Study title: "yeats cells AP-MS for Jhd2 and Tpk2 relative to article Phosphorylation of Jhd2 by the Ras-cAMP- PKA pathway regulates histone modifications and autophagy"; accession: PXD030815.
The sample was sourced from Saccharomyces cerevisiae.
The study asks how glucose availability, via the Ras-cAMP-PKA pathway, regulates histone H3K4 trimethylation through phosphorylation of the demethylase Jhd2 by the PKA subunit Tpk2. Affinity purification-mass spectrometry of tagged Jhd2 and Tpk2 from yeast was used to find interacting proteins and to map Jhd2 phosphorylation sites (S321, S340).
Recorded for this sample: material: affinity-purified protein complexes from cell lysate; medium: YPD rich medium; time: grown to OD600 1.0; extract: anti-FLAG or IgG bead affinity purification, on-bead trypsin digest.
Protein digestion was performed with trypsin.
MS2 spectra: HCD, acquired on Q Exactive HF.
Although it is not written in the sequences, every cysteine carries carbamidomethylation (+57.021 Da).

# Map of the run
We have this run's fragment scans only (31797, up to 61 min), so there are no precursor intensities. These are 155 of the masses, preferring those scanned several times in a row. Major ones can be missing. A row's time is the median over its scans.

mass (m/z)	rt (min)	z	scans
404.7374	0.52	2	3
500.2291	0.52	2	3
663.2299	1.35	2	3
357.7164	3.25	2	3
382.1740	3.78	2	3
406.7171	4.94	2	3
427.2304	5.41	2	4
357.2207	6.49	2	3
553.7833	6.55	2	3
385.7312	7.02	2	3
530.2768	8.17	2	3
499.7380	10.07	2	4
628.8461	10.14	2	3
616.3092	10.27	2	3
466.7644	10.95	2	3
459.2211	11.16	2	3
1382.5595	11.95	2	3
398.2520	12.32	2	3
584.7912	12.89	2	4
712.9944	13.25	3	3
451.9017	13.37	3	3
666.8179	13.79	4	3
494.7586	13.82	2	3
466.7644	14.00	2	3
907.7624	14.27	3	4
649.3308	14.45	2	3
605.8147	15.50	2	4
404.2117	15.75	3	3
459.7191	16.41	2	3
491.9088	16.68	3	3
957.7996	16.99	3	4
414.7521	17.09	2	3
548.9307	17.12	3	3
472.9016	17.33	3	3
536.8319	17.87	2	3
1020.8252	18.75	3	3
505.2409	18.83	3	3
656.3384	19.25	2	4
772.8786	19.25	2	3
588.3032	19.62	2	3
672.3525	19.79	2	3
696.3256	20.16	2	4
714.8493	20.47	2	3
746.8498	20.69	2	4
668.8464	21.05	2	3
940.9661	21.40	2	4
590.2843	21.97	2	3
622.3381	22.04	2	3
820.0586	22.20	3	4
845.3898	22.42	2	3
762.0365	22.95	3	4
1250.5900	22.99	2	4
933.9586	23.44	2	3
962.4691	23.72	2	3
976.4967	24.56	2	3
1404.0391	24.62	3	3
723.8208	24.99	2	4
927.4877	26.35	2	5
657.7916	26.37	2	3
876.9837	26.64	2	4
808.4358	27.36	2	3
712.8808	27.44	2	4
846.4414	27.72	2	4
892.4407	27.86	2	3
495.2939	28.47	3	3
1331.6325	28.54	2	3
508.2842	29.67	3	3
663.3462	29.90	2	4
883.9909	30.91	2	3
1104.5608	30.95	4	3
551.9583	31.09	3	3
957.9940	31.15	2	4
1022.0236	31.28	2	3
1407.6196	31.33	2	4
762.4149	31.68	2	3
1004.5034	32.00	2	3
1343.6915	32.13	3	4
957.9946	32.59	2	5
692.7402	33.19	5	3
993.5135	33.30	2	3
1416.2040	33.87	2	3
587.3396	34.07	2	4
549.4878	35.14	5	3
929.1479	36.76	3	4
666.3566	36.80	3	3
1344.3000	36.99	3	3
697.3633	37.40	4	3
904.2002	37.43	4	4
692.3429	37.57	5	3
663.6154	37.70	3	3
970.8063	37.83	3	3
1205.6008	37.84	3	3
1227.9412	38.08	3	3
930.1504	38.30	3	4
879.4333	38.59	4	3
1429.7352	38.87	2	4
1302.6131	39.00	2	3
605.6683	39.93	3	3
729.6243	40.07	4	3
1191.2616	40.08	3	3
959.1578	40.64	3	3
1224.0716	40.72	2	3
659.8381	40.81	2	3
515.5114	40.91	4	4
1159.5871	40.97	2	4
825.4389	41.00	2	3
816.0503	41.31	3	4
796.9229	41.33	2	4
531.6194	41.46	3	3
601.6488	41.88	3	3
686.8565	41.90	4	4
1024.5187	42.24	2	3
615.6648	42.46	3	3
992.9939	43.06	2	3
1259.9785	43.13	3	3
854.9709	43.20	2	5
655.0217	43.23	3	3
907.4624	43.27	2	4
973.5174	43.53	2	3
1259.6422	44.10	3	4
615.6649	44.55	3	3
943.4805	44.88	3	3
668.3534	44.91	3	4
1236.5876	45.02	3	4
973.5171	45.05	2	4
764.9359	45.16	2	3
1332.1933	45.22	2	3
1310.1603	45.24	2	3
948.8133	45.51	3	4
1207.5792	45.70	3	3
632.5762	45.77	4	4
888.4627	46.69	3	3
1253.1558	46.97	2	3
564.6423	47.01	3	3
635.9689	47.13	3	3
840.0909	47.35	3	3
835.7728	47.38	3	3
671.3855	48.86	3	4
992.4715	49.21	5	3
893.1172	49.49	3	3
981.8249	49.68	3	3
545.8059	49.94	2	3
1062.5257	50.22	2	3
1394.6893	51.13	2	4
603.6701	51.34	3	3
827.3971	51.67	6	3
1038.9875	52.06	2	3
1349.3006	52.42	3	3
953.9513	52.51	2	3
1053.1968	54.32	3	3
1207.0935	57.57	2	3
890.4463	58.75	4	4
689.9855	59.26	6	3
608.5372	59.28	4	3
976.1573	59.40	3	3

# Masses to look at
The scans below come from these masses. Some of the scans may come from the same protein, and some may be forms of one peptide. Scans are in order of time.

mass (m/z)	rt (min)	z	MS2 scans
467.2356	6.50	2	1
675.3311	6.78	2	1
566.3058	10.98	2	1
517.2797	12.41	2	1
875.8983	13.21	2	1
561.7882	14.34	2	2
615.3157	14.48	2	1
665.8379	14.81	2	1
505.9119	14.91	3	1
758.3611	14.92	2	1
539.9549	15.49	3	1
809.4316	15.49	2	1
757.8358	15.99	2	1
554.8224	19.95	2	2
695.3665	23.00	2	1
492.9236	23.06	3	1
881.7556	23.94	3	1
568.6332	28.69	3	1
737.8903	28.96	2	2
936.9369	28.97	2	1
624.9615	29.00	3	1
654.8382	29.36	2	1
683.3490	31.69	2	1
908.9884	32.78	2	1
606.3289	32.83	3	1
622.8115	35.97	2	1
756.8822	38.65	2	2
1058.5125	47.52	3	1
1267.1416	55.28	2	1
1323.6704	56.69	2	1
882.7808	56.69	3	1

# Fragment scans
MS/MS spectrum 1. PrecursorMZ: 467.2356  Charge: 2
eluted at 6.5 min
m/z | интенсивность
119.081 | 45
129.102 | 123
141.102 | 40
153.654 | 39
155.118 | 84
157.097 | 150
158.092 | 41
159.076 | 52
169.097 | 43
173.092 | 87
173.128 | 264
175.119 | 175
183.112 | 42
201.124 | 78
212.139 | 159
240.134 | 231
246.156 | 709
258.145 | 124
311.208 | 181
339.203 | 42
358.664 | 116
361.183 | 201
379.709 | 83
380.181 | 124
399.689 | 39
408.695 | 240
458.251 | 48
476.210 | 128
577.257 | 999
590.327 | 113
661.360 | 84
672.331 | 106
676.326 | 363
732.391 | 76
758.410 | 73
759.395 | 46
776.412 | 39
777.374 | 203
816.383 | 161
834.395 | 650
Peak identities: 175.119 is y1 +R, 246.156 is y2 +A, 361.183 is y3 +D, 476.210 is y4 +D, 577.257 is y5 +T, 676.326 is y6 +V, 777.374 is y7 +T, 834.395 is y8 +G, 157.097 is b2 +VG, 258.145 is b3 +T, 158.092 is y1-NH3, 380.181 is y7-H2O^2, 816.383 is y8-H2O, 408.695 is y8-H2O^2, 240.134 is b3-H2O, 339.203 is b4-H2O, 129.102 is a2, 159.076 is int GT, 173.128 is int TV-CO, 183.112 is int TV-H2O, 201.124 is int TV
Match: VGTVTDDAR
Probability: 0.99
Source protein: Large ribosomal subunit protein eL18B (RPL18B, P0CX50)

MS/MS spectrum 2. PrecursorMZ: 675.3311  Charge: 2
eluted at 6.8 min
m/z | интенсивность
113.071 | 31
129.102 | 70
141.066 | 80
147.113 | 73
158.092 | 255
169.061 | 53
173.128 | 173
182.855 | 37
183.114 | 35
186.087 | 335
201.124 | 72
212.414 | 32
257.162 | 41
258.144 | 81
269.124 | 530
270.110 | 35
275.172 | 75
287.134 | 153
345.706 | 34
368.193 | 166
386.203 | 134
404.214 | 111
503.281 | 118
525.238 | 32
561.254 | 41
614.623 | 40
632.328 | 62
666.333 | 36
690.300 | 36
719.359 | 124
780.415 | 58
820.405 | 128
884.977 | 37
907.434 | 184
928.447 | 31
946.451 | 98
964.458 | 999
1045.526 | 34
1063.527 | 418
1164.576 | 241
Peak identities: 147.113 is y1 +K, 275.172 is y2 +Q, 404.214 is y3 +E, 503.281 is y4 +V, 632.328 is y5 +E, 719.359 is y6 +S, 820.405 is y7 +T, 907.434 is y8 +S, 964.458 is y9 +G, 1063.527 is y10 +V, 1164.576 is y11 +T, 186.087 is b2 +NA, 287.134 is b3 +T, 386.203 is b4 +V, 946.451 is b10, 129.102 is y1-H2O, 257.162 is y2-H2O, 258.144 is y2-NH3, 1045.526 is y10-H2O, 169.061 is b2-NH3, 269.124 is b3-H2O, 270.110 is b3-NH3, 368.193 is b4-H2O, 928.447 is b10-H2O, 158.092 is a2, 666.333 is precursor-H2O^2, 173.128 is int TV-CO, 183.114 is int TV-H2O, 201.124 is int TV
Match: NATVGSTSEVEQK
Probability: 0.99
Source protein: Phosphoenolpyruvate carboxykinase (ATP) (PCK1, P10963)

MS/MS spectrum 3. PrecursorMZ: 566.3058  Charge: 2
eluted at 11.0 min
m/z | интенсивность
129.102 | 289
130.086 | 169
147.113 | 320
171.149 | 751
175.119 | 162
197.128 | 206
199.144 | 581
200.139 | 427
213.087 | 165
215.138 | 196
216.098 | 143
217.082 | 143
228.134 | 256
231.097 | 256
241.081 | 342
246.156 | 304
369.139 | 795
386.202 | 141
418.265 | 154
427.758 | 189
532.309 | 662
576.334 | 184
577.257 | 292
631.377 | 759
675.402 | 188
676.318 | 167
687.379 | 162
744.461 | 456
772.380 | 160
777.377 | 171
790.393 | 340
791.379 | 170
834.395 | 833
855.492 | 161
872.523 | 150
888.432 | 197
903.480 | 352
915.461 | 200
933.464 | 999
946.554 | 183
Relative to scan 1, this peptide measures about 198.14 Da heavier. Shared peaks include that scan's y1, y2, y5, y7 and y8.
Peak identities: 175.119 is y1 +R, 246.156 is y2 +A, 577.257 is y5 +TDD, 777.377 is y7 +TV, 834.395 is y8 +G, 933.464 is y9 +V, 199.144 is b2 +VV, 171.149 is a2
Match: VVVGTVTDDAR
Probability: 0.98
Source protein: Large ribosomal subunit protein eL18B (RPL18B, P0CX50)

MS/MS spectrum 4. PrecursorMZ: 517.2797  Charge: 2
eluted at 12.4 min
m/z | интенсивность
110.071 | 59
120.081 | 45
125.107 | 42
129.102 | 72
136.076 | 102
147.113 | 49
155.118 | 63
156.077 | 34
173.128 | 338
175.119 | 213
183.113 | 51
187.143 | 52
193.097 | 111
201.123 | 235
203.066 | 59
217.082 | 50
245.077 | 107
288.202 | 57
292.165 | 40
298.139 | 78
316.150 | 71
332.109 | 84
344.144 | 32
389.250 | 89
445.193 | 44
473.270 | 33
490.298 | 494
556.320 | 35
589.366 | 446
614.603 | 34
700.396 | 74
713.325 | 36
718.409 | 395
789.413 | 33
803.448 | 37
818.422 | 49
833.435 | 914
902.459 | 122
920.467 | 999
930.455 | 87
Peak identities: 175.119 is y1 +R, 288.202 is y2 +I, 389.250 is y3 +T, 490.298 is y4 +T, 589.366 is y5 +V, 718.409 is y6 +E, 833.435 is y7 +D, 920.467 is y8 +S, 201.123 is b2 +LS, 316.150 is b3 +D, 445.193 is b4 +E, 473.270 is y4-NH3, 700.396 is y6-H2O, 902.459 is y8-H2O, 183.113 is b2-H2O, 298.139 is b3-H2O, 173.128 is a2, 203.066 is int SD, 217.082 is int DE-CO, 245.077 is int DE, 332.109 is int SDE, 344.144 is int DEV
Match: LSDEVTTIR
Probability: 0.99
Source protein: Phosphoenolpyruvate carboxykinase (ATP) (PCK1, P10963)

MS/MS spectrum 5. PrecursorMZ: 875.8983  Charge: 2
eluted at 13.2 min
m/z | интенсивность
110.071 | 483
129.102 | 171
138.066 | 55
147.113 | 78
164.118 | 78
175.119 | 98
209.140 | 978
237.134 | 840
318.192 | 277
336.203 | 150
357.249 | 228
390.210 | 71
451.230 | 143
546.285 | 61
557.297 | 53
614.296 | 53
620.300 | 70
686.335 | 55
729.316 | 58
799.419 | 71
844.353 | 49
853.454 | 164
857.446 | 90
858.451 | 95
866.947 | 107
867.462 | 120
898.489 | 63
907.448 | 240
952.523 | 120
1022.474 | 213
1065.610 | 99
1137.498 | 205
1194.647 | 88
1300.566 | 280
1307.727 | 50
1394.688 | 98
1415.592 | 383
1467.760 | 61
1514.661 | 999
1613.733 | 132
Peak identities: 175.119 is y1 +R, 390.210 is y3 +NT, 620.300 is y5 +TE, 907.448 is y8 +SSI, 1022.474 is y9 +D, 1137.498 is y10 +D, 1300.566 is y11 +Y, 1415.592 is y12 +D, 1514.661 is y13 +V, 1613.733 is y14 +V, 237.134 is b2 +HV, 336.203 is b3 +V, 451.230 is b4 +D, 614.296 is b5 +Y, 729.316 is b6 +D, 844.353 is b7 +D, 318.192 is b3-H2O, 209.140 is a2, 110.071 is H immonium
Match: HVVDYDDSSITENTR
Probability: 0.99
Source protein: Phosphoenolpyruvate carboxykinase (ATP) (PCK1, P10963)

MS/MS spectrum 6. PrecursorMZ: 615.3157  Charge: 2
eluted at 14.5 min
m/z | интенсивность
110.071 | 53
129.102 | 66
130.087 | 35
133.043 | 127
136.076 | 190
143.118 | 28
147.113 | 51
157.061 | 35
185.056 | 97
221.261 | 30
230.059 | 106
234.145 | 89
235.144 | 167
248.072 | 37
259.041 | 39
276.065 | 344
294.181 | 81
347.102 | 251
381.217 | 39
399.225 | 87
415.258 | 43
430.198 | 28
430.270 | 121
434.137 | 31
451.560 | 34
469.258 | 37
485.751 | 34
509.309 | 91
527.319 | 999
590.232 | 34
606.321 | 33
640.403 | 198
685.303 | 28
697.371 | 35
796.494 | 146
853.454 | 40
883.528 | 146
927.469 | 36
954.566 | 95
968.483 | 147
Peak identities: 147.113 is y1 +K, 234.145 is y2 +S, 430.270 is y4 +PV, 527.319 is y5 +P, 640.403 is y6 +L, 796.494 is y8 +GV, 883.528 is y9 +S, 954.566 is y10 +A, 276.065 is b2 +CD, 347.102 is b3 +A, 434.137 is b4 +S, 129.102 is y1-H2O, 130.087 is y1-NH3, 509.309 is y5-H2O, 685.303 is b7-H2O, 133.043 is a1, 248.072 is a2, 294.181 is int PPV, 381.217 is int PPVS
Match: CDASGVLPPVSK
Probability: 0.99
Source protein: Phosphoenolpyruvate carboxykinase (ATP) (PCK1, P10963)

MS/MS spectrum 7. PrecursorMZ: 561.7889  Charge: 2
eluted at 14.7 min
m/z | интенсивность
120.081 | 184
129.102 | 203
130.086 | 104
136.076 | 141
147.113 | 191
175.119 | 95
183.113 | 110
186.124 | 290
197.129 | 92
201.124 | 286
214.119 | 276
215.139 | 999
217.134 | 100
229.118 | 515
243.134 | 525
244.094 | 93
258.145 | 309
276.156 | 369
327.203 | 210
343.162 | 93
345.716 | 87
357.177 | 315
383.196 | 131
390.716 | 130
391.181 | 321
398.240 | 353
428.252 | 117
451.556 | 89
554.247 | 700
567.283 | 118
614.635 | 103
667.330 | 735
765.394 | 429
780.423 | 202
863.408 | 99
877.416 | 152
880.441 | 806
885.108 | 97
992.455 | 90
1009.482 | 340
Peak identities: 147.113 is y1 +K, 276.156 is y2 +E, 391.181 is y3 +D, 554.247 is y4 +Y, 667.330 is y5 +I, 880.441 is y7 +NV, 1009.482 is y8 +E, 243.134 is b2 +LE, 357.177 is b3 +N, 129.102 is y1-H2O, 130.086 is y1-NH3, 258.145 is y2-H2O, 863.408 is y7-NH3, 992.455 is y8-NH3, 215.139 is a2, 186.124 is int NV-CO, 214.119 is int NV, 244.094 is int EN, 327.203 is int NVI, 343.162 is int ENV, 136.076 is Y immonium
Match: LENVIYDEK
Probability: 0.99
Source protein: Phosphoenolpyruvate carboxykinase (ATP) (PCK1, P10963)

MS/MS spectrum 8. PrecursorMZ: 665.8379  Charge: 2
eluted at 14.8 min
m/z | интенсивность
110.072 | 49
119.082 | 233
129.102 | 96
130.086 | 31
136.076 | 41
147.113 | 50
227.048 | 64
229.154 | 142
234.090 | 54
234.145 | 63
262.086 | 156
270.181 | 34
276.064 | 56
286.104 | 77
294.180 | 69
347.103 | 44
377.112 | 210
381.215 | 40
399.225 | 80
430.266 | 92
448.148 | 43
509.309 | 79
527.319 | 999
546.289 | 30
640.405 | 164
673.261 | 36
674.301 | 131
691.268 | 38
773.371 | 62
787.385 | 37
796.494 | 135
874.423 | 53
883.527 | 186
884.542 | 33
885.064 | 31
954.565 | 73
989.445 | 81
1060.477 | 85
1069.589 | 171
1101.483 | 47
Relative to scan 6, the neutral mass is about 101.04 Da heavier. The peaks in common include that scan's y1, y2, y4, y5, y6, y8, y9 and y10. Moved by the same mass: scan 6's b2 to 377.112 (b3 here), b3 to 448.148 (b4 here).
Peak identities: 147.113 is y1 +K, 234.145 is y2 +S, 430.266 is y4 +PV, 527.319 is y5 +P, 640.405 is y6 +L, 796.494 is y8 +GV, 883.527 is y9 +S, 954.565 is y10 +A, 1069.589 is y11 +D, 262.086 is b2 +TC, 377.112 is b3 +D, 448.148 is b4 +A, 691.268 is b7 +SGV, 129.102 is y1-H2O, 130.086 is y1-NH3, 509.309 is y5-H2O, 673.261 is b7-H2O, 234.090 is a2, 270.181 is int GVL, 276.064 is int CD, 294.180 is int PPV, 347.103 is int CDA, 381.215 is int PPVS
Match: TCDASGVLPPVSK
Probability: 0.99
Source protein: Phosphoenolpyruvate carboxykinase (ATP) (PCK1, P10963)

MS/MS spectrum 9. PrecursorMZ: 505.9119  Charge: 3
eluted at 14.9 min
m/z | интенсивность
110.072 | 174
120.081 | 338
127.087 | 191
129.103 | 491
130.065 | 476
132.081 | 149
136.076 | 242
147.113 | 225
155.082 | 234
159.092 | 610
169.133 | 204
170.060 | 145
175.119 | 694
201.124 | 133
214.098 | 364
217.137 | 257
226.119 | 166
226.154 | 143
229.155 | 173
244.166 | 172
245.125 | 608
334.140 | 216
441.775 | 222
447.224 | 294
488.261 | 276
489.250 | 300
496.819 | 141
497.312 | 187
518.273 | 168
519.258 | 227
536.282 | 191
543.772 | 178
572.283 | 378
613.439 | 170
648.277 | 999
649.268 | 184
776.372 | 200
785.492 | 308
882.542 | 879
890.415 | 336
Peak identities: 175.119 is y1 +R, 648.277 is y5, 776.372 is y6 +K, 890.415 is y7 +N, 543.772 is y9^2 +PV, 572.283 is y10^2 +G, 159.092 is W immonium
Match: WWGPVNKPCSER
Probability: 0.99
Source protein: Phosphoenolpyruvate carboxykinase (ATP) (PCK1, P10963)

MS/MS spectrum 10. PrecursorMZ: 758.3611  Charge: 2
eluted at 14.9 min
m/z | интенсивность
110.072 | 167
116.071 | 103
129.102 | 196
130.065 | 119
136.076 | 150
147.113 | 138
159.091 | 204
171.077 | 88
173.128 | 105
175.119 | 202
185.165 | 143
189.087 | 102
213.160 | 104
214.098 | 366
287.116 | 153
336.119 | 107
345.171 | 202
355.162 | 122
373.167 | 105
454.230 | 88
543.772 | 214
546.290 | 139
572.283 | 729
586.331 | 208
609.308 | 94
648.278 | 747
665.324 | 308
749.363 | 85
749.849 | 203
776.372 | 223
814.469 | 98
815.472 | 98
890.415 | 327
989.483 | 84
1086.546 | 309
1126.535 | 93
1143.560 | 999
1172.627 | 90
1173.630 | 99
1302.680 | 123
The same neutral mass as scan 9, in a different charge state and at about the same time. Recurring here: that scan's y1, y5, y6, y7, y9^2 and y10^2.
Peak identities: 175.119 is y1 +R, 648.278 is y5, 776.372 is y6 +K, 890.415 is y7 +N, 989.483 is y8 +V, 1086.546 is y9 +P, 543.772 is y9^2, 1143.560 is y10 +G, 572.283 is y10^2, 665.324 is y11^2 +W, 373.167 is b2 +WW, 1126.535 is y10-NH3, 345.171 is a2, 749.363 is precursor-H2O^2, 749.849 is precursor-NH3^2, 159.091 is W immonium
Match: WWGPVNKPCSER
Probability: 0.99
Source protein: Phosphoenolpyruvate carboxykinase (ATP) (PCK1, P10963)

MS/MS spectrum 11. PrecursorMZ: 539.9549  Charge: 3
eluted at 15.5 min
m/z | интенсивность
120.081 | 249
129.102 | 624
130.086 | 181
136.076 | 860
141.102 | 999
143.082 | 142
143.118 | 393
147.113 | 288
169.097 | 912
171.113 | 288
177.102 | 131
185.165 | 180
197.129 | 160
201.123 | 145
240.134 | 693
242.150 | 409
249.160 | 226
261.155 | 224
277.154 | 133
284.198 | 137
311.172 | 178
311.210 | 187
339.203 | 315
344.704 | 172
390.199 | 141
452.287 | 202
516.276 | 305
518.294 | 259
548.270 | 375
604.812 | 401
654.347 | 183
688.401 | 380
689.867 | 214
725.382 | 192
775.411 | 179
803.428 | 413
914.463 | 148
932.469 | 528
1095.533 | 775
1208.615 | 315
Peak identities: 147.113 is y1 +K, 261.155 is y2 +N, 390.199 is y3 +E, 518.294 is y4 +K, 688.401 is y6 +GL, 344.704 is y6^2, 803.428 is y7 +D, 932.469 is y8 +E, 1095.533 is y9 +Y, 548.270 is y9^2, 1208.615 is y10 +L, 604.812 is y10^2, 654.347 is y11^2 +V, 689.867 is y12^2 +A, 725.382 is y13^2 +A, 516.276 is y14^3 +P, 169.097 is b2 +AP, 240.134 is b3 +A, 311.172 is b4 +A, 129.102 is y1-H2O, 130.086 is y1-NH3, 914.463 is y8-H2O, 141.102 is a2, 143.082 is int AA, 143.118 is int AV-CO, 171.113 is int AV, 242.150 is int AAV, 249.160 is int LY-CO, 277.154 is int LY, 284.198 is int AVL, 339.203 is int PAAV, 452.287 is int PAAVL, 136.076 is Y immonium
Match: APAAVLYEDGLKENK
Probability: 0.99
Source protein: Phosphoenolpyruvate carboxykinase (ATP) (PCK1, P10963)

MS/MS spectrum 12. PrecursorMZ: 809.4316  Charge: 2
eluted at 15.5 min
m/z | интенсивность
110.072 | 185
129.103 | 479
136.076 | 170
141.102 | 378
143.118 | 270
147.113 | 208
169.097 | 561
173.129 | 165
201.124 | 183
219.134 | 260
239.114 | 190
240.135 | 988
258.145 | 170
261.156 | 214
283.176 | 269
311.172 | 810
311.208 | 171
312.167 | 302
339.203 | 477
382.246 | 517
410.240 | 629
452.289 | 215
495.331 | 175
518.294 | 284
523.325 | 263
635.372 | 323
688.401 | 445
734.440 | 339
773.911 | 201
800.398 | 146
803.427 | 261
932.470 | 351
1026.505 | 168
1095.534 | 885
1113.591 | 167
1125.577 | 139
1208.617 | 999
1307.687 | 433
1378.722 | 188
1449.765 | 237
Same neutral mass as scan 11, at another charge and at about the same time. Shared peaks include scan 11's y1, y2, y4, y6, y7, y8, y9 and y10.
Peak identities: 147.113 is y1 +K, 261.156 is y2 +N, 518.294 is y4 +KE, 688.401 is y6 +GL, 803.427 is y7 +D, 932.470 is y8 +E, 1095.534 is y9 +Y, 1208.617 is y10 +L, 1307.687 is y11 +V, 1378.722 is y12 +A, 1449.765 is y13 +A, 773.911 is y14^2 +P, 169.097 is b2 +AP, 240.135 is b3 +A, 311.172 is b4 +A, 410.240 is b5 +V, 523.325 is b6 +L, 129.103 is y1-H2O, 141.102 is a2, 283.176 is a4, 382.246 is a5, 495.331 is a6, 258.145 is int KE, 339.203 is int PAAV, 452.289 is int PAAVL, 136.076 is Y immonium
Match: APAAVLYEDGLKENK
Probability: 0.99
Source protein: Phosphoenolpyruvate carboxykinase (ATP) (PCK1, P10963)

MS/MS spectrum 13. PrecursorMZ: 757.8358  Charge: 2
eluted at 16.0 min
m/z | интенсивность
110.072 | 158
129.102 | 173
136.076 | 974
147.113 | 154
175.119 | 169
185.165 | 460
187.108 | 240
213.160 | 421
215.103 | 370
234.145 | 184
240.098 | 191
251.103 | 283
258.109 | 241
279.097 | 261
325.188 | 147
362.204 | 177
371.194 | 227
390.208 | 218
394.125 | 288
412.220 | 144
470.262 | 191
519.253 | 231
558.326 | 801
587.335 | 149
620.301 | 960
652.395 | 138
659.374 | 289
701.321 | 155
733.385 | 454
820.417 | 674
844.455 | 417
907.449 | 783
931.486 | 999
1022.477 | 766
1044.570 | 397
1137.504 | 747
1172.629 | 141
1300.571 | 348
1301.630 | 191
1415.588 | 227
Against scan 5, the neutral mass is about 236.12 Da lighter. Recurring here: scan 5's y1, y3, y5, y8, y9, y10, y11 and y12. Shifted by that mass: scan 5's b4 to 215.103 (b2 here).
Peak identities: 175.119 is y1 +R, 390.208 is y3 +NT, 519.253 is y4 +E, 620.301 is y5 +T, 733.385 is y6 +I, 820.417 is y7 +S, 907.449 is y8 +S, 1022.477 is y9 +D, 1137.504 is y10 +D, 1300.571 is y11 +Y, 1415.588 is y12 +D, 215.103 is b2 +VD, 187.108 is a2, 251.103 is int DY-CO, 279.097 is int DY, 394.125 is int DYD, 136.076 is Y immonium
Match: VDYDDSSITENTR
Probability: 0.99
Source protein: Phosphoenolpyruvate carboxykinase (ATP) (PCK1, P10963)

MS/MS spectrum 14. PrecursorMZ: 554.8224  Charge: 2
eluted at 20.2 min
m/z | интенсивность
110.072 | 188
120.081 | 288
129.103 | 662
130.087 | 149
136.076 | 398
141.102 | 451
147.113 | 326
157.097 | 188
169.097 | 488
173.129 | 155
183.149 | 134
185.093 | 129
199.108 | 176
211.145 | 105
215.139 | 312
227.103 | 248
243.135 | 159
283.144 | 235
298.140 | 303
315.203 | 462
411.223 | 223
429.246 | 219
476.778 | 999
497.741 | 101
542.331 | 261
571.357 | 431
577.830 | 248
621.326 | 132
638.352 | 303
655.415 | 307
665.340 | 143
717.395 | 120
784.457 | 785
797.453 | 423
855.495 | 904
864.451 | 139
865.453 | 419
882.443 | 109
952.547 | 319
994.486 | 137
Peak identities: 147.113 is y1 +K, 315.203 is y3 +PA, 429.246 is y4 +N, 542.331 is y5 +L, 655.415 is y6 +L, 784.457 is y7 +E, 855.495 is y8 +A, 952.547 is y9 +P, 476.778 is y9^2, 157.097 is b2 +GV, 130.087 is y1-NH3, 129.103 is a2, 141.102 is int PA-CO, 169.097 is int PA, 215.139 is int EL-CO, 243.135 is int EL, 298.140 is int PAE, 411.223 is int PAEL, 638.352 is int PAELLN
Match: GVPAELLNPAK
Probability: 0.99
Source protein: Phosphoenolpyruvate carboxykinase (ATP) (PCK1, P10963)

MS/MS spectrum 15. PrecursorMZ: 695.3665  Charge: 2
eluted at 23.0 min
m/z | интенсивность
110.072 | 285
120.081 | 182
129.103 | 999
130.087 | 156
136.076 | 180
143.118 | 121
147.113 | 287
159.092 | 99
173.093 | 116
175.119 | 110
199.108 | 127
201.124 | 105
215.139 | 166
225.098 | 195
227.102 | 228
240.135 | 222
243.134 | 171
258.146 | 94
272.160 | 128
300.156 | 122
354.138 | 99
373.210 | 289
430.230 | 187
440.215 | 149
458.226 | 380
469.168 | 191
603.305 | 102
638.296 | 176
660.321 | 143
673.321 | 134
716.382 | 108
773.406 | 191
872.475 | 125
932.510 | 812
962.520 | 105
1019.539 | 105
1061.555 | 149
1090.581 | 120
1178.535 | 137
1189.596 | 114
Peak identities: 147.113 is y1 +K, 932.510 is y8, 1061.555 is y9 +E, 458.226 is b4, 129.103 is y1-H2O, 130.087 is y1-NH3, 440.215 is b4-H2O, 173.093 is a2, 430.230 is a4, 300.156 is int DAI, 673.321 is int PEIFDA, 120.081 is F immonium
Match: AEKEPEIFDAIK
Probability: 0.80
Source protein: Phosphoenolpyruvate carboxykinase (ATP) (PCK1, P10963), if the peptide is right

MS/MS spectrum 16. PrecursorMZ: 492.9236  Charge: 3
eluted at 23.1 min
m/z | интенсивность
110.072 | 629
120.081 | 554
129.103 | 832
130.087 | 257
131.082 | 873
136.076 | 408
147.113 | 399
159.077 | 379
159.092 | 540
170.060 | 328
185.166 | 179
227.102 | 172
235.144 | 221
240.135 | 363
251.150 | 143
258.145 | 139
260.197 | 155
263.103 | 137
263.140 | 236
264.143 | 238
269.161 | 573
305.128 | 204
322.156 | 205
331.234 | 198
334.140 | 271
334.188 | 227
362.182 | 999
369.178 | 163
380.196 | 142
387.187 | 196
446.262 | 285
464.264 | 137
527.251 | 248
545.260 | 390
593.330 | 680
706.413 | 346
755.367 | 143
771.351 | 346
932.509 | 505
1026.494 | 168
Peak identities: 147.113 is y1 +K, 260.197 is y2 +I, 331.234 is y3 +A, 446.262 is y4 +D, 593.330 is y5 +F, 706.413 is y6 +I, 932.509 is y8 +PE, 159.077 is b2 +SA, 545.260 is b5 +EKE, 771.351 is b7 +PE, 129.103 is y1-H2O, 130.087 is y1-NH3, 527.251 is b5-H2O, 131.082 is a2, 227.102 is int EP, 240.135 is int EK-H2O, 258.145 is int EK, 263.103 is int FD, 334.140 is int FDA, 369.178 is int EKE-H2O, 387.187 is int EKE, 120.081 is F immonium
Match: SAEKEPEIFDAIK
Probability: 0.99
Source protein: Phosphoenolpyruvate carboxykinase (ATP) (PCK1, P10963)

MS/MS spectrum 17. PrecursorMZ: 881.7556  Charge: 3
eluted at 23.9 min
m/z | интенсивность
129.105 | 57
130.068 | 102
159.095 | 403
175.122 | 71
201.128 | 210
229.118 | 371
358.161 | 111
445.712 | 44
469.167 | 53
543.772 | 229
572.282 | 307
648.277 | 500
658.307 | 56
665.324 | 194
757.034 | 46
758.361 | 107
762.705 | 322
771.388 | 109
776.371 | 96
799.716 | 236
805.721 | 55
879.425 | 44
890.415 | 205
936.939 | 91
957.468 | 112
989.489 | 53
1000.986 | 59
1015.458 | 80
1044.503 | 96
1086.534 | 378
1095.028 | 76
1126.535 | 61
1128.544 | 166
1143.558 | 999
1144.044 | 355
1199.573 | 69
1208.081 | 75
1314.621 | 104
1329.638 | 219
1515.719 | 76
Relative to scan 9, the neutral mass is about 1127.53 Da heavier. Shared peaks include scan 9's y5, y6, y7, y9^2 and y10^2.
Peak identities: 648.277 is y5, 776.371 is y6 +K, 890.415 is y7 +N, 445.712 is y7^2, 989.489 is y8 +V, 1086.534 is y9 +P, 543.772 is y9^2, 1143.558 is y10 +G, 572.282 is y10^2, 1329.638 is y11 +W, 665.324 is y11^2, 1515.719 is y12 +W, 758.361 is y12^2, 879.425 is y14^2 +EI, 936.939 is y15^2 +D, 1000.986 is y16^2 +K, 1044.503 is y17^2 +S, 1095.028 is y18^2 +T, 762.705 is y19^3 +P, 1208.081 is y20^2 +E, 805.721 is y20^3, 229.118 is b2 +VE, 358.161 is b3 +E, 771.388 is b7, 1015.458 is b9 +DE, 1128.544 is b10 +I, 1314.621 is b11 +W, 1126.535 is y10-NH3, 658.307 is int PTSKDE
Match: VEEPTSKDEIWWGPVNKPCSER
Probability: 0.99
Source protein: Phosphoenolpyruvate carboxykinase (ATP) (PCK1, P10963)

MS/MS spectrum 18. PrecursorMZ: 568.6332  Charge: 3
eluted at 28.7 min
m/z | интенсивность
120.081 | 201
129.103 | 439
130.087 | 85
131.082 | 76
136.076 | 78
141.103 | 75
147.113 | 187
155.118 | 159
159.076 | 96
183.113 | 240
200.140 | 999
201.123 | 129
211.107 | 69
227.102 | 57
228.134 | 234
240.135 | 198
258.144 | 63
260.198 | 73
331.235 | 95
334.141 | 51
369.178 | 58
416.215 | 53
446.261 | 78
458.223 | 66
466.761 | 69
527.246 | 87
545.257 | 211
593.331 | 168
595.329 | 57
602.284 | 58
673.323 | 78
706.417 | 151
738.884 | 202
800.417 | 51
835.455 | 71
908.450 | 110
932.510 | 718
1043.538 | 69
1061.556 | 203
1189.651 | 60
Against scan 16, the neutral mass is about 227.13 Da heavier. Recurring here: scan 16's y1, y2, y3, y4, y5, y6 and y8.
Peak identities: 147.113 is y1 +K, 260.198 is y2 +I, 331.235 is y3 +A, 446.261 is y4 +D, 593.331 is y5 +F, 706.417 is y6 +I, 835.455 is y7 +E, 932.510 is y8 +P, 466.761 is y8^2, 1061.556 is y9 +E, 1189.651 is y10 +K, 595.329 is y10^2, 738.884 is y13^2 +SAE, 228.134 is b2 +NL, 129.103 is y1-H2O, 130.087 is y1-NH3, 1043.538 is y9-H2O, 211.107 is b2-NH3, 369.178 is b4-NH3, 200.140 is a2, 131.082 is int SA-CO, 159.076 is int SA, 183.113 is int LS-H2O, 201.123 is int LS, 227.102 is int EP, 240.135 is int EK-H2O, 258.144 is int EK, 334.141 is int FDA, 416.215 is int SAEK, 458.223 is int AEKE, 602.284 is int PEIFD, 673.323 is int PEIFDA, 120.081 is F immonium
Match: NLSAEKEPEIFDAIK
Probability: 0.99
Source protein: Phosphoenolpyruvate carboxykinase (ATP) (PCK1, P10963)

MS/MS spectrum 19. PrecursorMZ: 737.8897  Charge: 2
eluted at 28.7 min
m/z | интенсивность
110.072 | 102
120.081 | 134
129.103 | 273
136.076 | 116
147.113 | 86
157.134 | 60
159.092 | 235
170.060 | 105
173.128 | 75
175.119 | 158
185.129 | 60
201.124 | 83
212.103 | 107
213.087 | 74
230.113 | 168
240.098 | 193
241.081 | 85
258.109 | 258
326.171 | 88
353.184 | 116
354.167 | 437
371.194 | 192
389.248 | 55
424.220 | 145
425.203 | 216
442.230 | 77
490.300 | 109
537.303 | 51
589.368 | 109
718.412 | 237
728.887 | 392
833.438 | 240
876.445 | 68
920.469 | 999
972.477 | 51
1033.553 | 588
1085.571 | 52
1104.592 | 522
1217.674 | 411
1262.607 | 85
Compared with scan 4, the neutral mass is about 441.22 Da heavier. The peaks in common include that scan's y1, y3, y4, y5, y6, y7 and y8.
Peak identities: 175.119 is y1 +R, 389.248 is y3 +TI, 490.300 is y4 +T, 589.368 is y5 +V, 718.412 is y6 +E, 833.438 is y7 +D, 920.469 is y8 +S, 1033.553 is y9 +L, 1104.592 is y10 +A, 1217.674 is y11 +L, 258.109 is b2 +QE, 371.194 is b3 +L, 442.230 is b4 +A, 240.098 is b2-H2O, 241.081 is b2-NH3, 353.184 is b3-H2O, 354.167 is b3-NH3, 424.220 is b4-H2O, 425.203 is b4-NH3, 537.303 is b5-H2O, 230.113 is a2, 728.887 is precursor-H2O^2, 157.134 is int LA-CO, 173.128 is int LS-CO, 185.129 is int LA, 201.124 is int LS
Match: QELALSDEVTTIR
Probability: 0.99
Source protein: Phosphoenolpyruvate carboxykinase (ATP) (PCK1, P10963)

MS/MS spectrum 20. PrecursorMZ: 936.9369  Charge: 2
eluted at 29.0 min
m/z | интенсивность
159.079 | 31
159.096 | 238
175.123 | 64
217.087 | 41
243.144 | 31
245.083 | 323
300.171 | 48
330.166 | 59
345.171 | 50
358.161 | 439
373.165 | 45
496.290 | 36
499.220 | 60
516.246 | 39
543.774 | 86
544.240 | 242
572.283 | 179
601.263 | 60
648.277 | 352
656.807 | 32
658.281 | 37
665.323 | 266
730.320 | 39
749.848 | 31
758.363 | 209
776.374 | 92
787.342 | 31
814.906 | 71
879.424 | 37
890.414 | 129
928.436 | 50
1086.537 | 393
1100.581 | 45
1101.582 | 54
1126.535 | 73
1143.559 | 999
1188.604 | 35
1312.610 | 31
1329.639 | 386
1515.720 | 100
Relative to scan 9, the neutral mass is about 357.15 Da heavier. The peaks in common include that scan's y5, y6, y7, y9^2 and y10^2.
Peak identities: 648.277 is y5, 776.374 is y6 +K, 890.414 is y7 +N, 1086.537 is y9 +PV, 543.774 is y9^2, 1143.559 is y10 +G, 572.283 is y10^2, 1329.639 is y11 +W, 665.323 is y11^2, 1515.720 is y12 +W, 758.363 is y12^2, 814.906 is y13^2 +I, 879.424 is y14^2 +E, 358.161 is b3 +DEI, 544.240 is b4 +W, 730.320 is b5 +W, 787.342 is b6 +G, 1126.535 is y10-NH3, 1312.610 is y11-NH3, 656.807 is y11-NH3^2, 749.848 is y12-NH3^2, 330.166 is a3, 516.246 is a4, 243.144 is int NK, 300.171 is int IW, 345.171 is int WW-CO, 373.165 is int WW
Match: DEIWWGPVNKPCSER
Probability: 0.99
Source protein: Phosphoenolpyruvate carboxykinase (ATP) (PCK1, P10963)

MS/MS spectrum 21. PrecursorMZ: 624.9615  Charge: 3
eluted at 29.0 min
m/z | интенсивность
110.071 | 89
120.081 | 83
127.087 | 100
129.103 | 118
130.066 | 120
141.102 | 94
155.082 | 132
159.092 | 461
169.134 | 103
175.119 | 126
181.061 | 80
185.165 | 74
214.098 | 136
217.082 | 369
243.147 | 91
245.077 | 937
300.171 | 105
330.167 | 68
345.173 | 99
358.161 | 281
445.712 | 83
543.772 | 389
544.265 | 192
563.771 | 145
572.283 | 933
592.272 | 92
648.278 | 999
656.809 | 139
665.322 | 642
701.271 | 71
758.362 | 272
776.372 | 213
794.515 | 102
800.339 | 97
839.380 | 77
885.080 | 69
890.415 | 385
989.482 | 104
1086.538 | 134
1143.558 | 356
Same neutral mass as scan 20, in a different charge state and at about the same time. Recurring here: that scan's y6, y7, y9, y9^2, y10, y10^2, y11^2 and y12^2.
Peak identities: 175.119 is y1 +R, 648.278 is y5, 776.372 is y6 +K, 890.415 is y7 +N, 445.712 is y7^2, 989.482 is y8 +V, 1086.538 is y9 +P, 543.772 is y9^2, 1143.558 is y10 +G, 572.283 is y10^2, 665.322 is y11^2 +W, 758.362 is y12^2 +W, 245.077 is b2 +DE, 358.161 is b3 +I, 563.771 is y10-NH3^2, 656.809 is y11-NH3^2, 217.082 is a2, 330.167 is a3, 127.087 is int GP-CO, 155.082 is int GP, 243.147 is int NK, 300.171 is int IW, 159.092 is W immonium
Match: DEIWWGPVNKPCSER
Probability: 0.99
Source protein: Phosphoenolpyruvate carboxykinase (ATP) (PCK1, P10963)

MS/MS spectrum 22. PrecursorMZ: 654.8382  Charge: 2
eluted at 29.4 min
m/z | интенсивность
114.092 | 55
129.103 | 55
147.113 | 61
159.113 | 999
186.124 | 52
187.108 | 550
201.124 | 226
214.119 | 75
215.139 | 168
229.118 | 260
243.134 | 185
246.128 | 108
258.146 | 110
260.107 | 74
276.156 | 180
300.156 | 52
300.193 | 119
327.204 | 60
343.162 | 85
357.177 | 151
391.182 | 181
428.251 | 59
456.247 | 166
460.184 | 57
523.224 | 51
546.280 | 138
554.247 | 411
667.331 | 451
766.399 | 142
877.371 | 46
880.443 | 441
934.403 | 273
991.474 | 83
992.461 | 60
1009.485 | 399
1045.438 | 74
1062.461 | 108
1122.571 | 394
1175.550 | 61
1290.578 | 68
Relative to scan 7, the neutral mass is about 186.10 Da heavier. Shared peaks include scan 7's y1, y2, y3, y4, y5, y7 and y8.
Peak identities: 147.113 is y1 +K, 276.156 is y2 +E, 391.182 is y3 +D, 554.247 is y4 +Y, 667.331 is y5 +I, 766.399 is y6 +V, 880.443 is y7 +N, 1009.485 is y8 +E, 1122.571 is y9 +L, 187.108 is b2 +SV, 300.193 is b3 +L, 129.103 is y1-H2O, 258.146 is y2-H2O, 991.474 is y8-H2O, 992.461 is y8-NH3, 159.113 is a2, 186.124 is int NV-CO, 214.119 is int NV, 215.139 is int LE-CO, 243.134 is int LE, 327.204 is int NVI, 343.162 is int ENV, 357.177 is int LEN, 456.247 is int VLEN
Match: SVLENVIYDEK
Probability: 0.99
Source protein: Phosphoenolpyruvate carboxykinase (ATP) (PCK1, P10963)

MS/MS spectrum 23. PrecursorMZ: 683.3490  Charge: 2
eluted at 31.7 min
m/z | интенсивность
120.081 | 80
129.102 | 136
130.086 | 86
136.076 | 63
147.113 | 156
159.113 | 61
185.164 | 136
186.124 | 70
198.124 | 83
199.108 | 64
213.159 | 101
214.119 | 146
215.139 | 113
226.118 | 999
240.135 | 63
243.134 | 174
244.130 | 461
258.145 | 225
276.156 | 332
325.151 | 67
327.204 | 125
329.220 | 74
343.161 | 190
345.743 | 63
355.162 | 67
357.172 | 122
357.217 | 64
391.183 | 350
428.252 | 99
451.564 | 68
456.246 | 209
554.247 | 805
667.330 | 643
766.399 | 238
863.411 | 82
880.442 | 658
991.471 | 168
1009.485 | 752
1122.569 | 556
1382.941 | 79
Against scan 22, the neutral mass is about 57.02 Da heavier. The peaks in common include scan 22's y2, y3, y4, y5, y6, y7, y8 and y9. Shifted by that mass: that scan's b2 to 244.130 (b3 here), b3 to 357.217 (b4 here).
Peak identities: 147.113 is y1 +K, 276.156 is y2 +E, 391.183 is y3 +D, 554.247 is y4 +Y, 667.330 is y5 +I, 766.399 is y6 +V, 880.442 is y7 +N, 1009.485 is y8 +E, 1122.569 is y9 +L, 244.130 is b3 +GSV, 357.217 is b4 +L, 129.102 is y1-H2O, 130.086 is y1-NH3, 258.145 is y2-H2O, 863.411 is y7-NH3, 991.471 is y8-H2O, 226.118 is b3-H2O, 329.220 is a4, 185.164 is int VL-CO, 186.124 is int NV-CO, 213.159 is int VL, 214.119 is int NV, 215.139 is int LE-CO, 243.134 is int LE, 325.151 is int ENV-H2O, 327.204 is int NVI, 343.161 is int ENV, 456.246 is int VLEN, 136.076 is Y immonium
Match: GSVLENVIYDEK
Probability: 0.99
Source protein: Phosphoenolpyruvate carboxykinase (ATP) (PCK1, P10963)

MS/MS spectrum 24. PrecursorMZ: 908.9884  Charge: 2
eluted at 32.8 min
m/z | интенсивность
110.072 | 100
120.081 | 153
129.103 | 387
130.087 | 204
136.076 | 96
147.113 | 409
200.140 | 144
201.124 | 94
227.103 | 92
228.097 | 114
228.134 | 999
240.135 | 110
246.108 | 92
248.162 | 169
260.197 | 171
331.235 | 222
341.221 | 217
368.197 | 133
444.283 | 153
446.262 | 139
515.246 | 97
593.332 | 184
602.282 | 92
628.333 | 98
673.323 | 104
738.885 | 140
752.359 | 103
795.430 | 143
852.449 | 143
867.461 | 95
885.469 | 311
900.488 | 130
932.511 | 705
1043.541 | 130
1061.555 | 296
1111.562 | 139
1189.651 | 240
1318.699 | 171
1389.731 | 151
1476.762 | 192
Against scan 18, this peptide measures about 113.08 Da heavier. The peaks in common include scan 18's y2, y3, y4, y5, y8, y9, y10 and y13^2. Shifted by that mass: that scan's b2 to 341.221 (b3 here).
Peak identities: 147.113 is y1 +K, 260.197 is y2 +I, 331.235 is y3 +A, 446.262 is y4 +D, 593.332 is y5 +F, 932.511 is y8 +PEI, 1061.555 is y9 +E, 1189.651 is y10 +K, 1318.699 is y11 +E, 1389.731 is y12 +A, 1476.762 is y13 +S, 738.885 is y13^2, 795.430 is y14^2 +L, 852.449 is y15^2 +N, 228.134 is b2 +IN, 341.221 is b3 +L, 628.333 is b6 +SAE, 885.469 is b8 +KE, 1111.562 is b10 +PE, 129.103 is y1-H2O, 130.087 is y1-NH3, 1043.541 is y9-H2O, 867.461 is b8-H2O, 200.140 is a2, 201.124 is int LS, 227.103 is int EP, 602.282 is int PEIFD, 673.323 is int PEIFDA, 120.081 is F immonium
Match: INLSAEKEPEIFDAIK
Probability: 0.99
Source protein: Phosphoenolpyruvate carboxykinase (ATP) (PCK1, P10963)

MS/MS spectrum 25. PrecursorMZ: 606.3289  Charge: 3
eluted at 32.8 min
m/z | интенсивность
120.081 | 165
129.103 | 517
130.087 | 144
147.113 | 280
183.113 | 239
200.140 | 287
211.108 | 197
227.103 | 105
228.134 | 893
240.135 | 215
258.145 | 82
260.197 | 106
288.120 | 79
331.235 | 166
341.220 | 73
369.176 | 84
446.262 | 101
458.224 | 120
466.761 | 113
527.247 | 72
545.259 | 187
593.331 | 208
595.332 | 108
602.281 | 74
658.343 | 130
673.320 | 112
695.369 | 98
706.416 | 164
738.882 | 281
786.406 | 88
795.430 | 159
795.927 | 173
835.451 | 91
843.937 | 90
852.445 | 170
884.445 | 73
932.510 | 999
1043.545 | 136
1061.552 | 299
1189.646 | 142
The same neutral mass as scan 24, in a different charge state and at about the same time. Shared peaks include that scan's y4, y5, y8, y9, y10, y13^2, y14^2 and y15^2.
Peak identities: 147.113 is y1 +K, 260.197 is y2 +I, 331.235 is y3 +A, 446.262 is y4 +D, 593.331 is y5 +F, 706.416 is y6 +I, 835.451 is y7 +E, 932.510 is y8 +P, 466.761 is y8^2, 1061.552 is y9 +E, 1189.646 is y10 +K, 595.332 is y10^2, 695.369 is y12^2 +AE, 738.882 is y13^2 +S, 795.430 is y14^2 +L, 852.445 is y15^2 +N, 228.134 is b2 +IN, 341.220 is b3 +L, 129.103 is y1-H2O, 130.087 is y1-NH3, 1043.545 is y9-H2O, 843.937 is y15-NH3^2, 211.108 is b2-NH3, 200.140 is a2, 227.103 is int EP, 240.135 is int EK-H2O, 258.145 is int EK, 288.120 is int SAE, 458.224 is int AEKE, 602.281 is int PEIFD, 673.320 is int PEIFDA, 120.081 is F immonium, 795.927 is y14^2 isotope
Match: INLSAEKEPEIFDAIK
Probability: 0.99
Source protein: Phosphoenolpyruvate carboxykinase (ATP) (PCK1, P10963)

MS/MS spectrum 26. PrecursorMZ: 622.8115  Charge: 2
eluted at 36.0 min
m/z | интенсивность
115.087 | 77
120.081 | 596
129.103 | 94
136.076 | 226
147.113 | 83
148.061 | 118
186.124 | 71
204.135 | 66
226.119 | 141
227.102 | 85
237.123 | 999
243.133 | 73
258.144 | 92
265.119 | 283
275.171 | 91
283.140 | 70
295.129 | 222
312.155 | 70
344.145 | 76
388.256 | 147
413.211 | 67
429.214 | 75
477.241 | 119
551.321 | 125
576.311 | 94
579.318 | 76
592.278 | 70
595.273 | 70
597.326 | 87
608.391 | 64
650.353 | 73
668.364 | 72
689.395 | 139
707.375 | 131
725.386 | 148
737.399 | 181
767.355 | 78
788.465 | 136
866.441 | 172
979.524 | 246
Peak identities: 148.061 is y1 +E, 295.129 is y2 +F, 597.326 is b6, 668.364 is b7 +A, 725.386 is b8 +G, 579.318 is b6-H2O, 650.353 is b7-H2O, 707.375 is b8-H2O, 226.119 is int AGP, 283.140 is int GPQ, 312.155 is int PDV, 120.081 is F immonium
Match: TPDVLAAGPQFE
Probability: 0.99
Source protein: Phosphoenolpyruvate carboxykinase (ATP) (PCK1, P10963)

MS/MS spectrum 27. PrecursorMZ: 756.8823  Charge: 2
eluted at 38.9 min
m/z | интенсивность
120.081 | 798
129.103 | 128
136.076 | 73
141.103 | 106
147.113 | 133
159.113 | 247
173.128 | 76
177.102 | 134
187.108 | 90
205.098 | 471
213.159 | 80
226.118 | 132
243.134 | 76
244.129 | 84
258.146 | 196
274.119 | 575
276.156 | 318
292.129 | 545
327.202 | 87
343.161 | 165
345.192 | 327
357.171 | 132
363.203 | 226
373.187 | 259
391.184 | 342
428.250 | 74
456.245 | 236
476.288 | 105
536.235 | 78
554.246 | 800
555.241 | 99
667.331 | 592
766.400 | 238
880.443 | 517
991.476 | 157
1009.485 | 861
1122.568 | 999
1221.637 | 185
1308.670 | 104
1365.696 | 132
Relative to scan 23, this peptide measures about 147.07 Da heavier. Recurring here: that scan's y1, y2, y3, y4, y5, y6, y7 and y8.
Peak identities: 147.113 is y1 +K, 276.156 is y2 +E, 391.184 is y3 +D, 554.246 is y4 +Y, 667.331 is y5 +I, 766.400 is y6 +V, 880.443 is y7 +N, 1009.485 is y8 +E, 1221.637 is y10 +VL, 1308.670 is y11 +S, 1365.696 is y12 +G, 205.098 is b2 +FG, 292.129 is b3 +S, 129.103 is y1-H2O, 258.146 is y2-H2O, 536.235 is y4-H2O, 991.476 is y8-H2O, 274.119 is b3-H2O, 373.187 is b4-H2O, 177.102 is a2, 159.113 is int SV-CO, 187.108 is int SV, 213.159 is int VL, 226.118 is int GSV-H2O, 243.134 is int LE, 244.129 is int GSV, 327.202 is int NVI, 343.161 is int ENV, 456.245 is int VLEN, 120.081 is F immonium, 136.076 is Y immonium
Match: FGSVLENVIYDEK
Probability: 0.99
Source protein: Phosphoenolpyruvate carboxykinase (ATP) (PCK1, P10963)

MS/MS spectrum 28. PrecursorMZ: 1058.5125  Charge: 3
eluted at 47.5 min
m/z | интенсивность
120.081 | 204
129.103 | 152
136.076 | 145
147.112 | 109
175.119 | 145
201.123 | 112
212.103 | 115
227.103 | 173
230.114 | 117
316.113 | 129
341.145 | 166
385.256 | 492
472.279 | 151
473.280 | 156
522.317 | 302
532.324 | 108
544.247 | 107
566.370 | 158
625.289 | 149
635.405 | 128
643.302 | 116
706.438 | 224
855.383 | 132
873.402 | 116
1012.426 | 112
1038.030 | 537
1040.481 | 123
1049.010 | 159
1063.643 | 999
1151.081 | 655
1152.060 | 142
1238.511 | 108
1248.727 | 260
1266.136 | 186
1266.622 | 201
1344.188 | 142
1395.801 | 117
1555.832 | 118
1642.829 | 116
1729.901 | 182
Peak identities: 175.119 is y1 +R, 385.256 is y3 +PI, 522.317 is y4 +H, 635.405 is y5 +L, 706.438 is y6 +A, 1063.643 is y9 +PFL, 532.324 is y9^2, 1248.727 is y11 +GQ, 1395.801 is y12 +F, 1555.832 is y13 +C, 1642.829 is y14 +S, 1729.901 is y15 +S, 1038.030 is y18^2 +PTF, 1151.081 is y20^2 +PE, 1266.136 is y22^2 +TE, 1344.188 is y24^2 +GV, 230.114 is b3 +AGT, 544.247 is b6 +EQG, 643.302 is b7 +V, 873.402 is b9 +TE, 212.103 is b3-H2O, 341.145 is b4-H2O, 625.289 is b7-H2O, 855.383 is b9-H2O, 201.123 is int VT, 227.103 is int EP, 120.081 is F immonium
Match: AGTEQGVTEPEPTFSSCFGQPFLALHPIR
Probability: 0.99
Source protein: Phosphoenolpyruvate carboxykinase (ATP) (PCK1, P10963)

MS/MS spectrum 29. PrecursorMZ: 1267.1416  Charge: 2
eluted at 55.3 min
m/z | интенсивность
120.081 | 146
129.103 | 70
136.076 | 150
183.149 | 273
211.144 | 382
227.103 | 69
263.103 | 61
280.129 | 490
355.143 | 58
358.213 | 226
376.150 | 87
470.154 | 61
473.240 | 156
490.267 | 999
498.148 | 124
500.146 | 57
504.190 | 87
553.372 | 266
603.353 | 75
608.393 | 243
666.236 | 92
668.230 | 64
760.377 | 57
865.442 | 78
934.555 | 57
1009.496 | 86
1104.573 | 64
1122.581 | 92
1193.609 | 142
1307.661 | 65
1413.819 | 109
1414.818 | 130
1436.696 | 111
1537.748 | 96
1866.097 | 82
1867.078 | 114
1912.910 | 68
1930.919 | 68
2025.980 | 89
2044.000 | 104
Peak identities: 280.129 is y2 +FN, 490.267 is y4 +PI, 603.353 is y5 +L, 865.442 is b8, 1009.496 is b10 +GS, 1122.581 is b11 +L, 1193.609 is b12 +A, 1307.661 is b13 +N, 1436.696 is b14 +E, 1537.748 is b15 +T, 1930.919 is b18 +YET, 2044.000 is b19 +L, 263.103 is y2-NH3, 473.240 is y4-NH3, 1104.573 is b11-H2O, 760.377 is b15-H2O^2, 1912.910 is b18-H2O, 2025.980 is b19-H2O, 183.149 is int LP-CO, 211.144 is int LP, 358.213 is int PIF, 120.081 is F immonium, 136.076 is Y immonium
Match: AILDSIHDGSLANETYETLPIFN
Probability: 0.90
Source protein: Phosphoenolpyruvate carboxykinase (ATP) (PCK1, P10963)

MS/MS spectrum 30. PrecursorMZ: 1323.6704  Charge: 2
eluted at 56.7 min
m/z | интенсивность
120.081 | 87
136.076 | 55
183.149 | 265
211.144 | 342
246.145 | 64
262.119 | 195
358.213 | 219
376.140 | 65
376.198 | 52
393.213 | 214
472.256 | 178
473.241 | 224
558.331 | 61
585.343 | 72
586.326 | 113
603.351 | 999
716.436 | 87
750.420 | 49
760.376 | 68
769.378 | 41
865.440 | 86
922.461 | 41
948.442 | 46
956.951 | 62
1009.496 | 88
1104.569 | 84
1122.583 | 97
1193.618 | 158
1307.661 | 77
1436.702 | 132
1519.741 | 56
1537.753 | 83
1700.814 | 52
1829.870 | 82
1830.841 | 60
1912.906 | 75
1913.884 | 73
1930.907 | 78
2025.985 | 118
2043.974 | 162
Against scan 29, this peptide measures about 113.06 Da heavier. Shared peaks include scan 29's b10, b11, b12, b13, b14, b15, b18 and b19.
Peak identities: 246.145 is y2 +NL, 393.213 is y3 +F, 603.351 is y5 +PI, 716.436 is y6 +L, 750.420 is b7, 865.440 is b8 +D, 922.461 is b9 +G, 1009.496 is b10 +S, 1122.583 is b11 +L, 1193.618 is b12 +A, 1307.661 is b13 +N, 1436.702 is b14 +E, 1537.753 is b15 +T, 769.378 is b15^2, 1700.814 is b16 +Y, 1829.870 is b17 +E, 1930.907 is b18 +T, 2043.974 is b19 +L, 586.326 is y5-NH3, 1104.569 is b11-H2O, 1519.741 is b15-H2O, 760.376 is b15-H2O^2, 1912.906 is b18-H2O, 1913.884 is b18-NH3, 956.951 is b18-H2O^2, 2025.985 is b19-H2O, 183.149 is int LP-CO, 211.144 is int LP, 262.119 is int FN, 358.213 is int PIF, 472.256 is int PIFN, 120.081 is F immonium, 136.076 is Y immonium
Match: AILDSIHDGSLANETYETLPIFNL
Probability: 0.99
Source protein: Phosphoenolpyruvate carboxykinase (ATP) (PCK1, P10963)

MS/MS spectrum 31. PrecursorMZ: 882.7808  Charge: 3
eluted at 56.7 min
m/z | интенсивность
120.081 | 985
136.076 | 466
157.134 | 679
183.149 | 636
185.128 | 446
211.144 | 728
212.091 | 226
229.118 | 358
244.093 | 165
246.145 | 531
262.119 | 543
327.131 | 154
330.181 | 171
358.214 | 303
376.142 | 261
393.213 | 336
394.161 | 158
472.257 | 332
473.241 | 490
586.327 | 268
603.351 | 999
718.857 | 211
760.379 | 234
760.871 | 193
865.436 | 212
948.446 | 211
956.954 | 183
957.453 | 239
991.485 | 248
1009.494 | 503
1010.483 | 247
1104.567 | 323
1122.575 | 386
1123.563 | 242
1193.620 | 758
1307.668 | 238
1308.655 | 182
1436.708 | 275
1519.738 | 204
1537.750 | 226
The same neutral mass as scan 30, at another charge and at about the same time. Shared peaks include scan 30's b11, b12, b13, b14, b15, y2, y3 and y5.
Peak identities: 246.145 is y2 +NL, 393.213 is y3 +F, 603.351 is y5 +PI, 185.128 is b2 +AI, 865.436 is b8, 1009.494 is b10 +GS, 1122.575 is b11 +L, 1193.620 is b12 +A, 1307.668 is b13 +N, 1436.708 is b14 +E, 718.857 is b14^2, 1537.750 is b15 +T, 229.118 is y2-NH3, 586.327 is y5-NH3, 991.485 is b10-H2O, 1104.567 is b11-H2O, 1519.738 is b15-H2O, 760.379 is b15-H2O^2, 760.871 is b15-NH3^2, 956.954 is b18-H2O^2, 957.453 is b18-NH3^2, 157.134 is a2, 183.149 is int LP-CO, 211.144 is int LP, 244.093 is int NE, 262.119 is int FN, 358.214 is int PIF, 394.161 is int ETY, 472.257 is int PIFN, 120.081 is F immonium, 136.076 is Y immonium
Match: AILDSIHDGSLANETYETLPIFNL
Probability: 0.90
Source protein: Phosphoenolpyruvate carboxykinase (ATP) (PCK1, P10963)

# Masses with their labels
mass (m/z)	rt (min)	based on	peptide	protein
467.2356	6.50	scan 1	VGTVTDDAR	RPL18B
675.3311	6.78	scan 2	NATVGSTSEVEQK	PCK1
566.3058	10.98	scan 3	VVVGTVTDDAR	RPL18B
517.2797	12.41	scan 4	LSDEVTTIR	PCK1
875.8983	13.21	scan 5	HVVDYDDSSITENTR	PCK1
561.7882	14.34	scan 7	LENVIYDEK	PCK1
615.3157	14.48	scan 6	CDASGVLPPVSK	PCK1
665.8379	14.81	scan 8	TCDASGVLPPVSK	PCK1
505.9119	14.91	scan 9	WWGPVNKPCSER	PCK1
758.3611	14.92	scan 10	WWGPVNKPCSER	PCK1
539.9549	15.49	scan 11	APAAVLYEDGLKENK	PCK1
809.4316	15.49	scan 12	APAAVLYEDGLKENK	PCK1
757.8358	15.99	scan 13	VDYDDSSITENTR	PCK1
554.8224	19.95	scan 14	GVPAELLNPAK	PCK1
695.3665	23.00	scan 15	AEKEPEIFDAIK (uncertain)	PCK1, if the peptide is right
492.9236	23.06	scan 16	SAEKEPEIFDAIK	PCK1
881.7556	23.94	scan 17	VEEPTSKDEIWWGPVNKPCSER	PCK1
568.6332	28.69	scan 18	NLSAEKEPEIFDAIK	PCK1
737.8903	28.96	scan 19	QELALSDEVTTIR	PCK1
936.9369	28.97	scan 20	DEIWWGPVNKPCSER	PCK1
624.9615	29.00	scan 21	DEIWWGPVNKPCSER	PCK1
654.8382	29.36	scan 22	SVLENVIYDEK	PCK1
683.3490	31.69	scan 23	GSVLENVIYDEK	PCK1
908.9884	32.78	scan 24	INLSAEKEPEIFDAIK	PCK1
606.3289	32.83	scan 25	INLSAEKEPEIFDAIK	PCK1
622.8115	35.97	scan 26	TPDVLAAGPQFE	PCK1
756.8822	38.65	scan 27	FGSVLENVIYDEK	PCK1
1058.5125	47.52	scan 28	AGTEQGVTEPEPTFSSCFGQPFLALHPIR	PCK1
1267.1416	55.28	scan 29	AILDSIHDGSLANETYETLPIFN	PCK1
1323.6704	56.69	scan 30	AILDSIHDGSLANETYETLPIFNL	PCK1
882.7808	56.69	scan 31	AILDSIHDGSLANETYETLPIFNL	PCK1

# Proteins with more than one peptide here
- Scans 1 and 3: 2 peptides of Large ribosomal subunit protein eL18B (RPL18B, P0CX50). These scans cover residues 82-92 of its 186 residues.
- Scans 2, 4, 5, 6, 7, 8, 9, 10, 11, 12, 13, 14, 16, 17, 18, 19, 20, 21, 22, 23, 24, 25, 26, 27, 28, 29, 30 and 31: 23 peptides of Phosphoenolpyruvate carboxykinase (ATP) (PCK1, P10963). These scans cover residues 7-19, 22-34, 37-51, 78-99, 292-320, 322-336, 364-376, 395-423, 465-488, 496-506 and 538-549 of its 549 residues. Scan 15 may belong here too.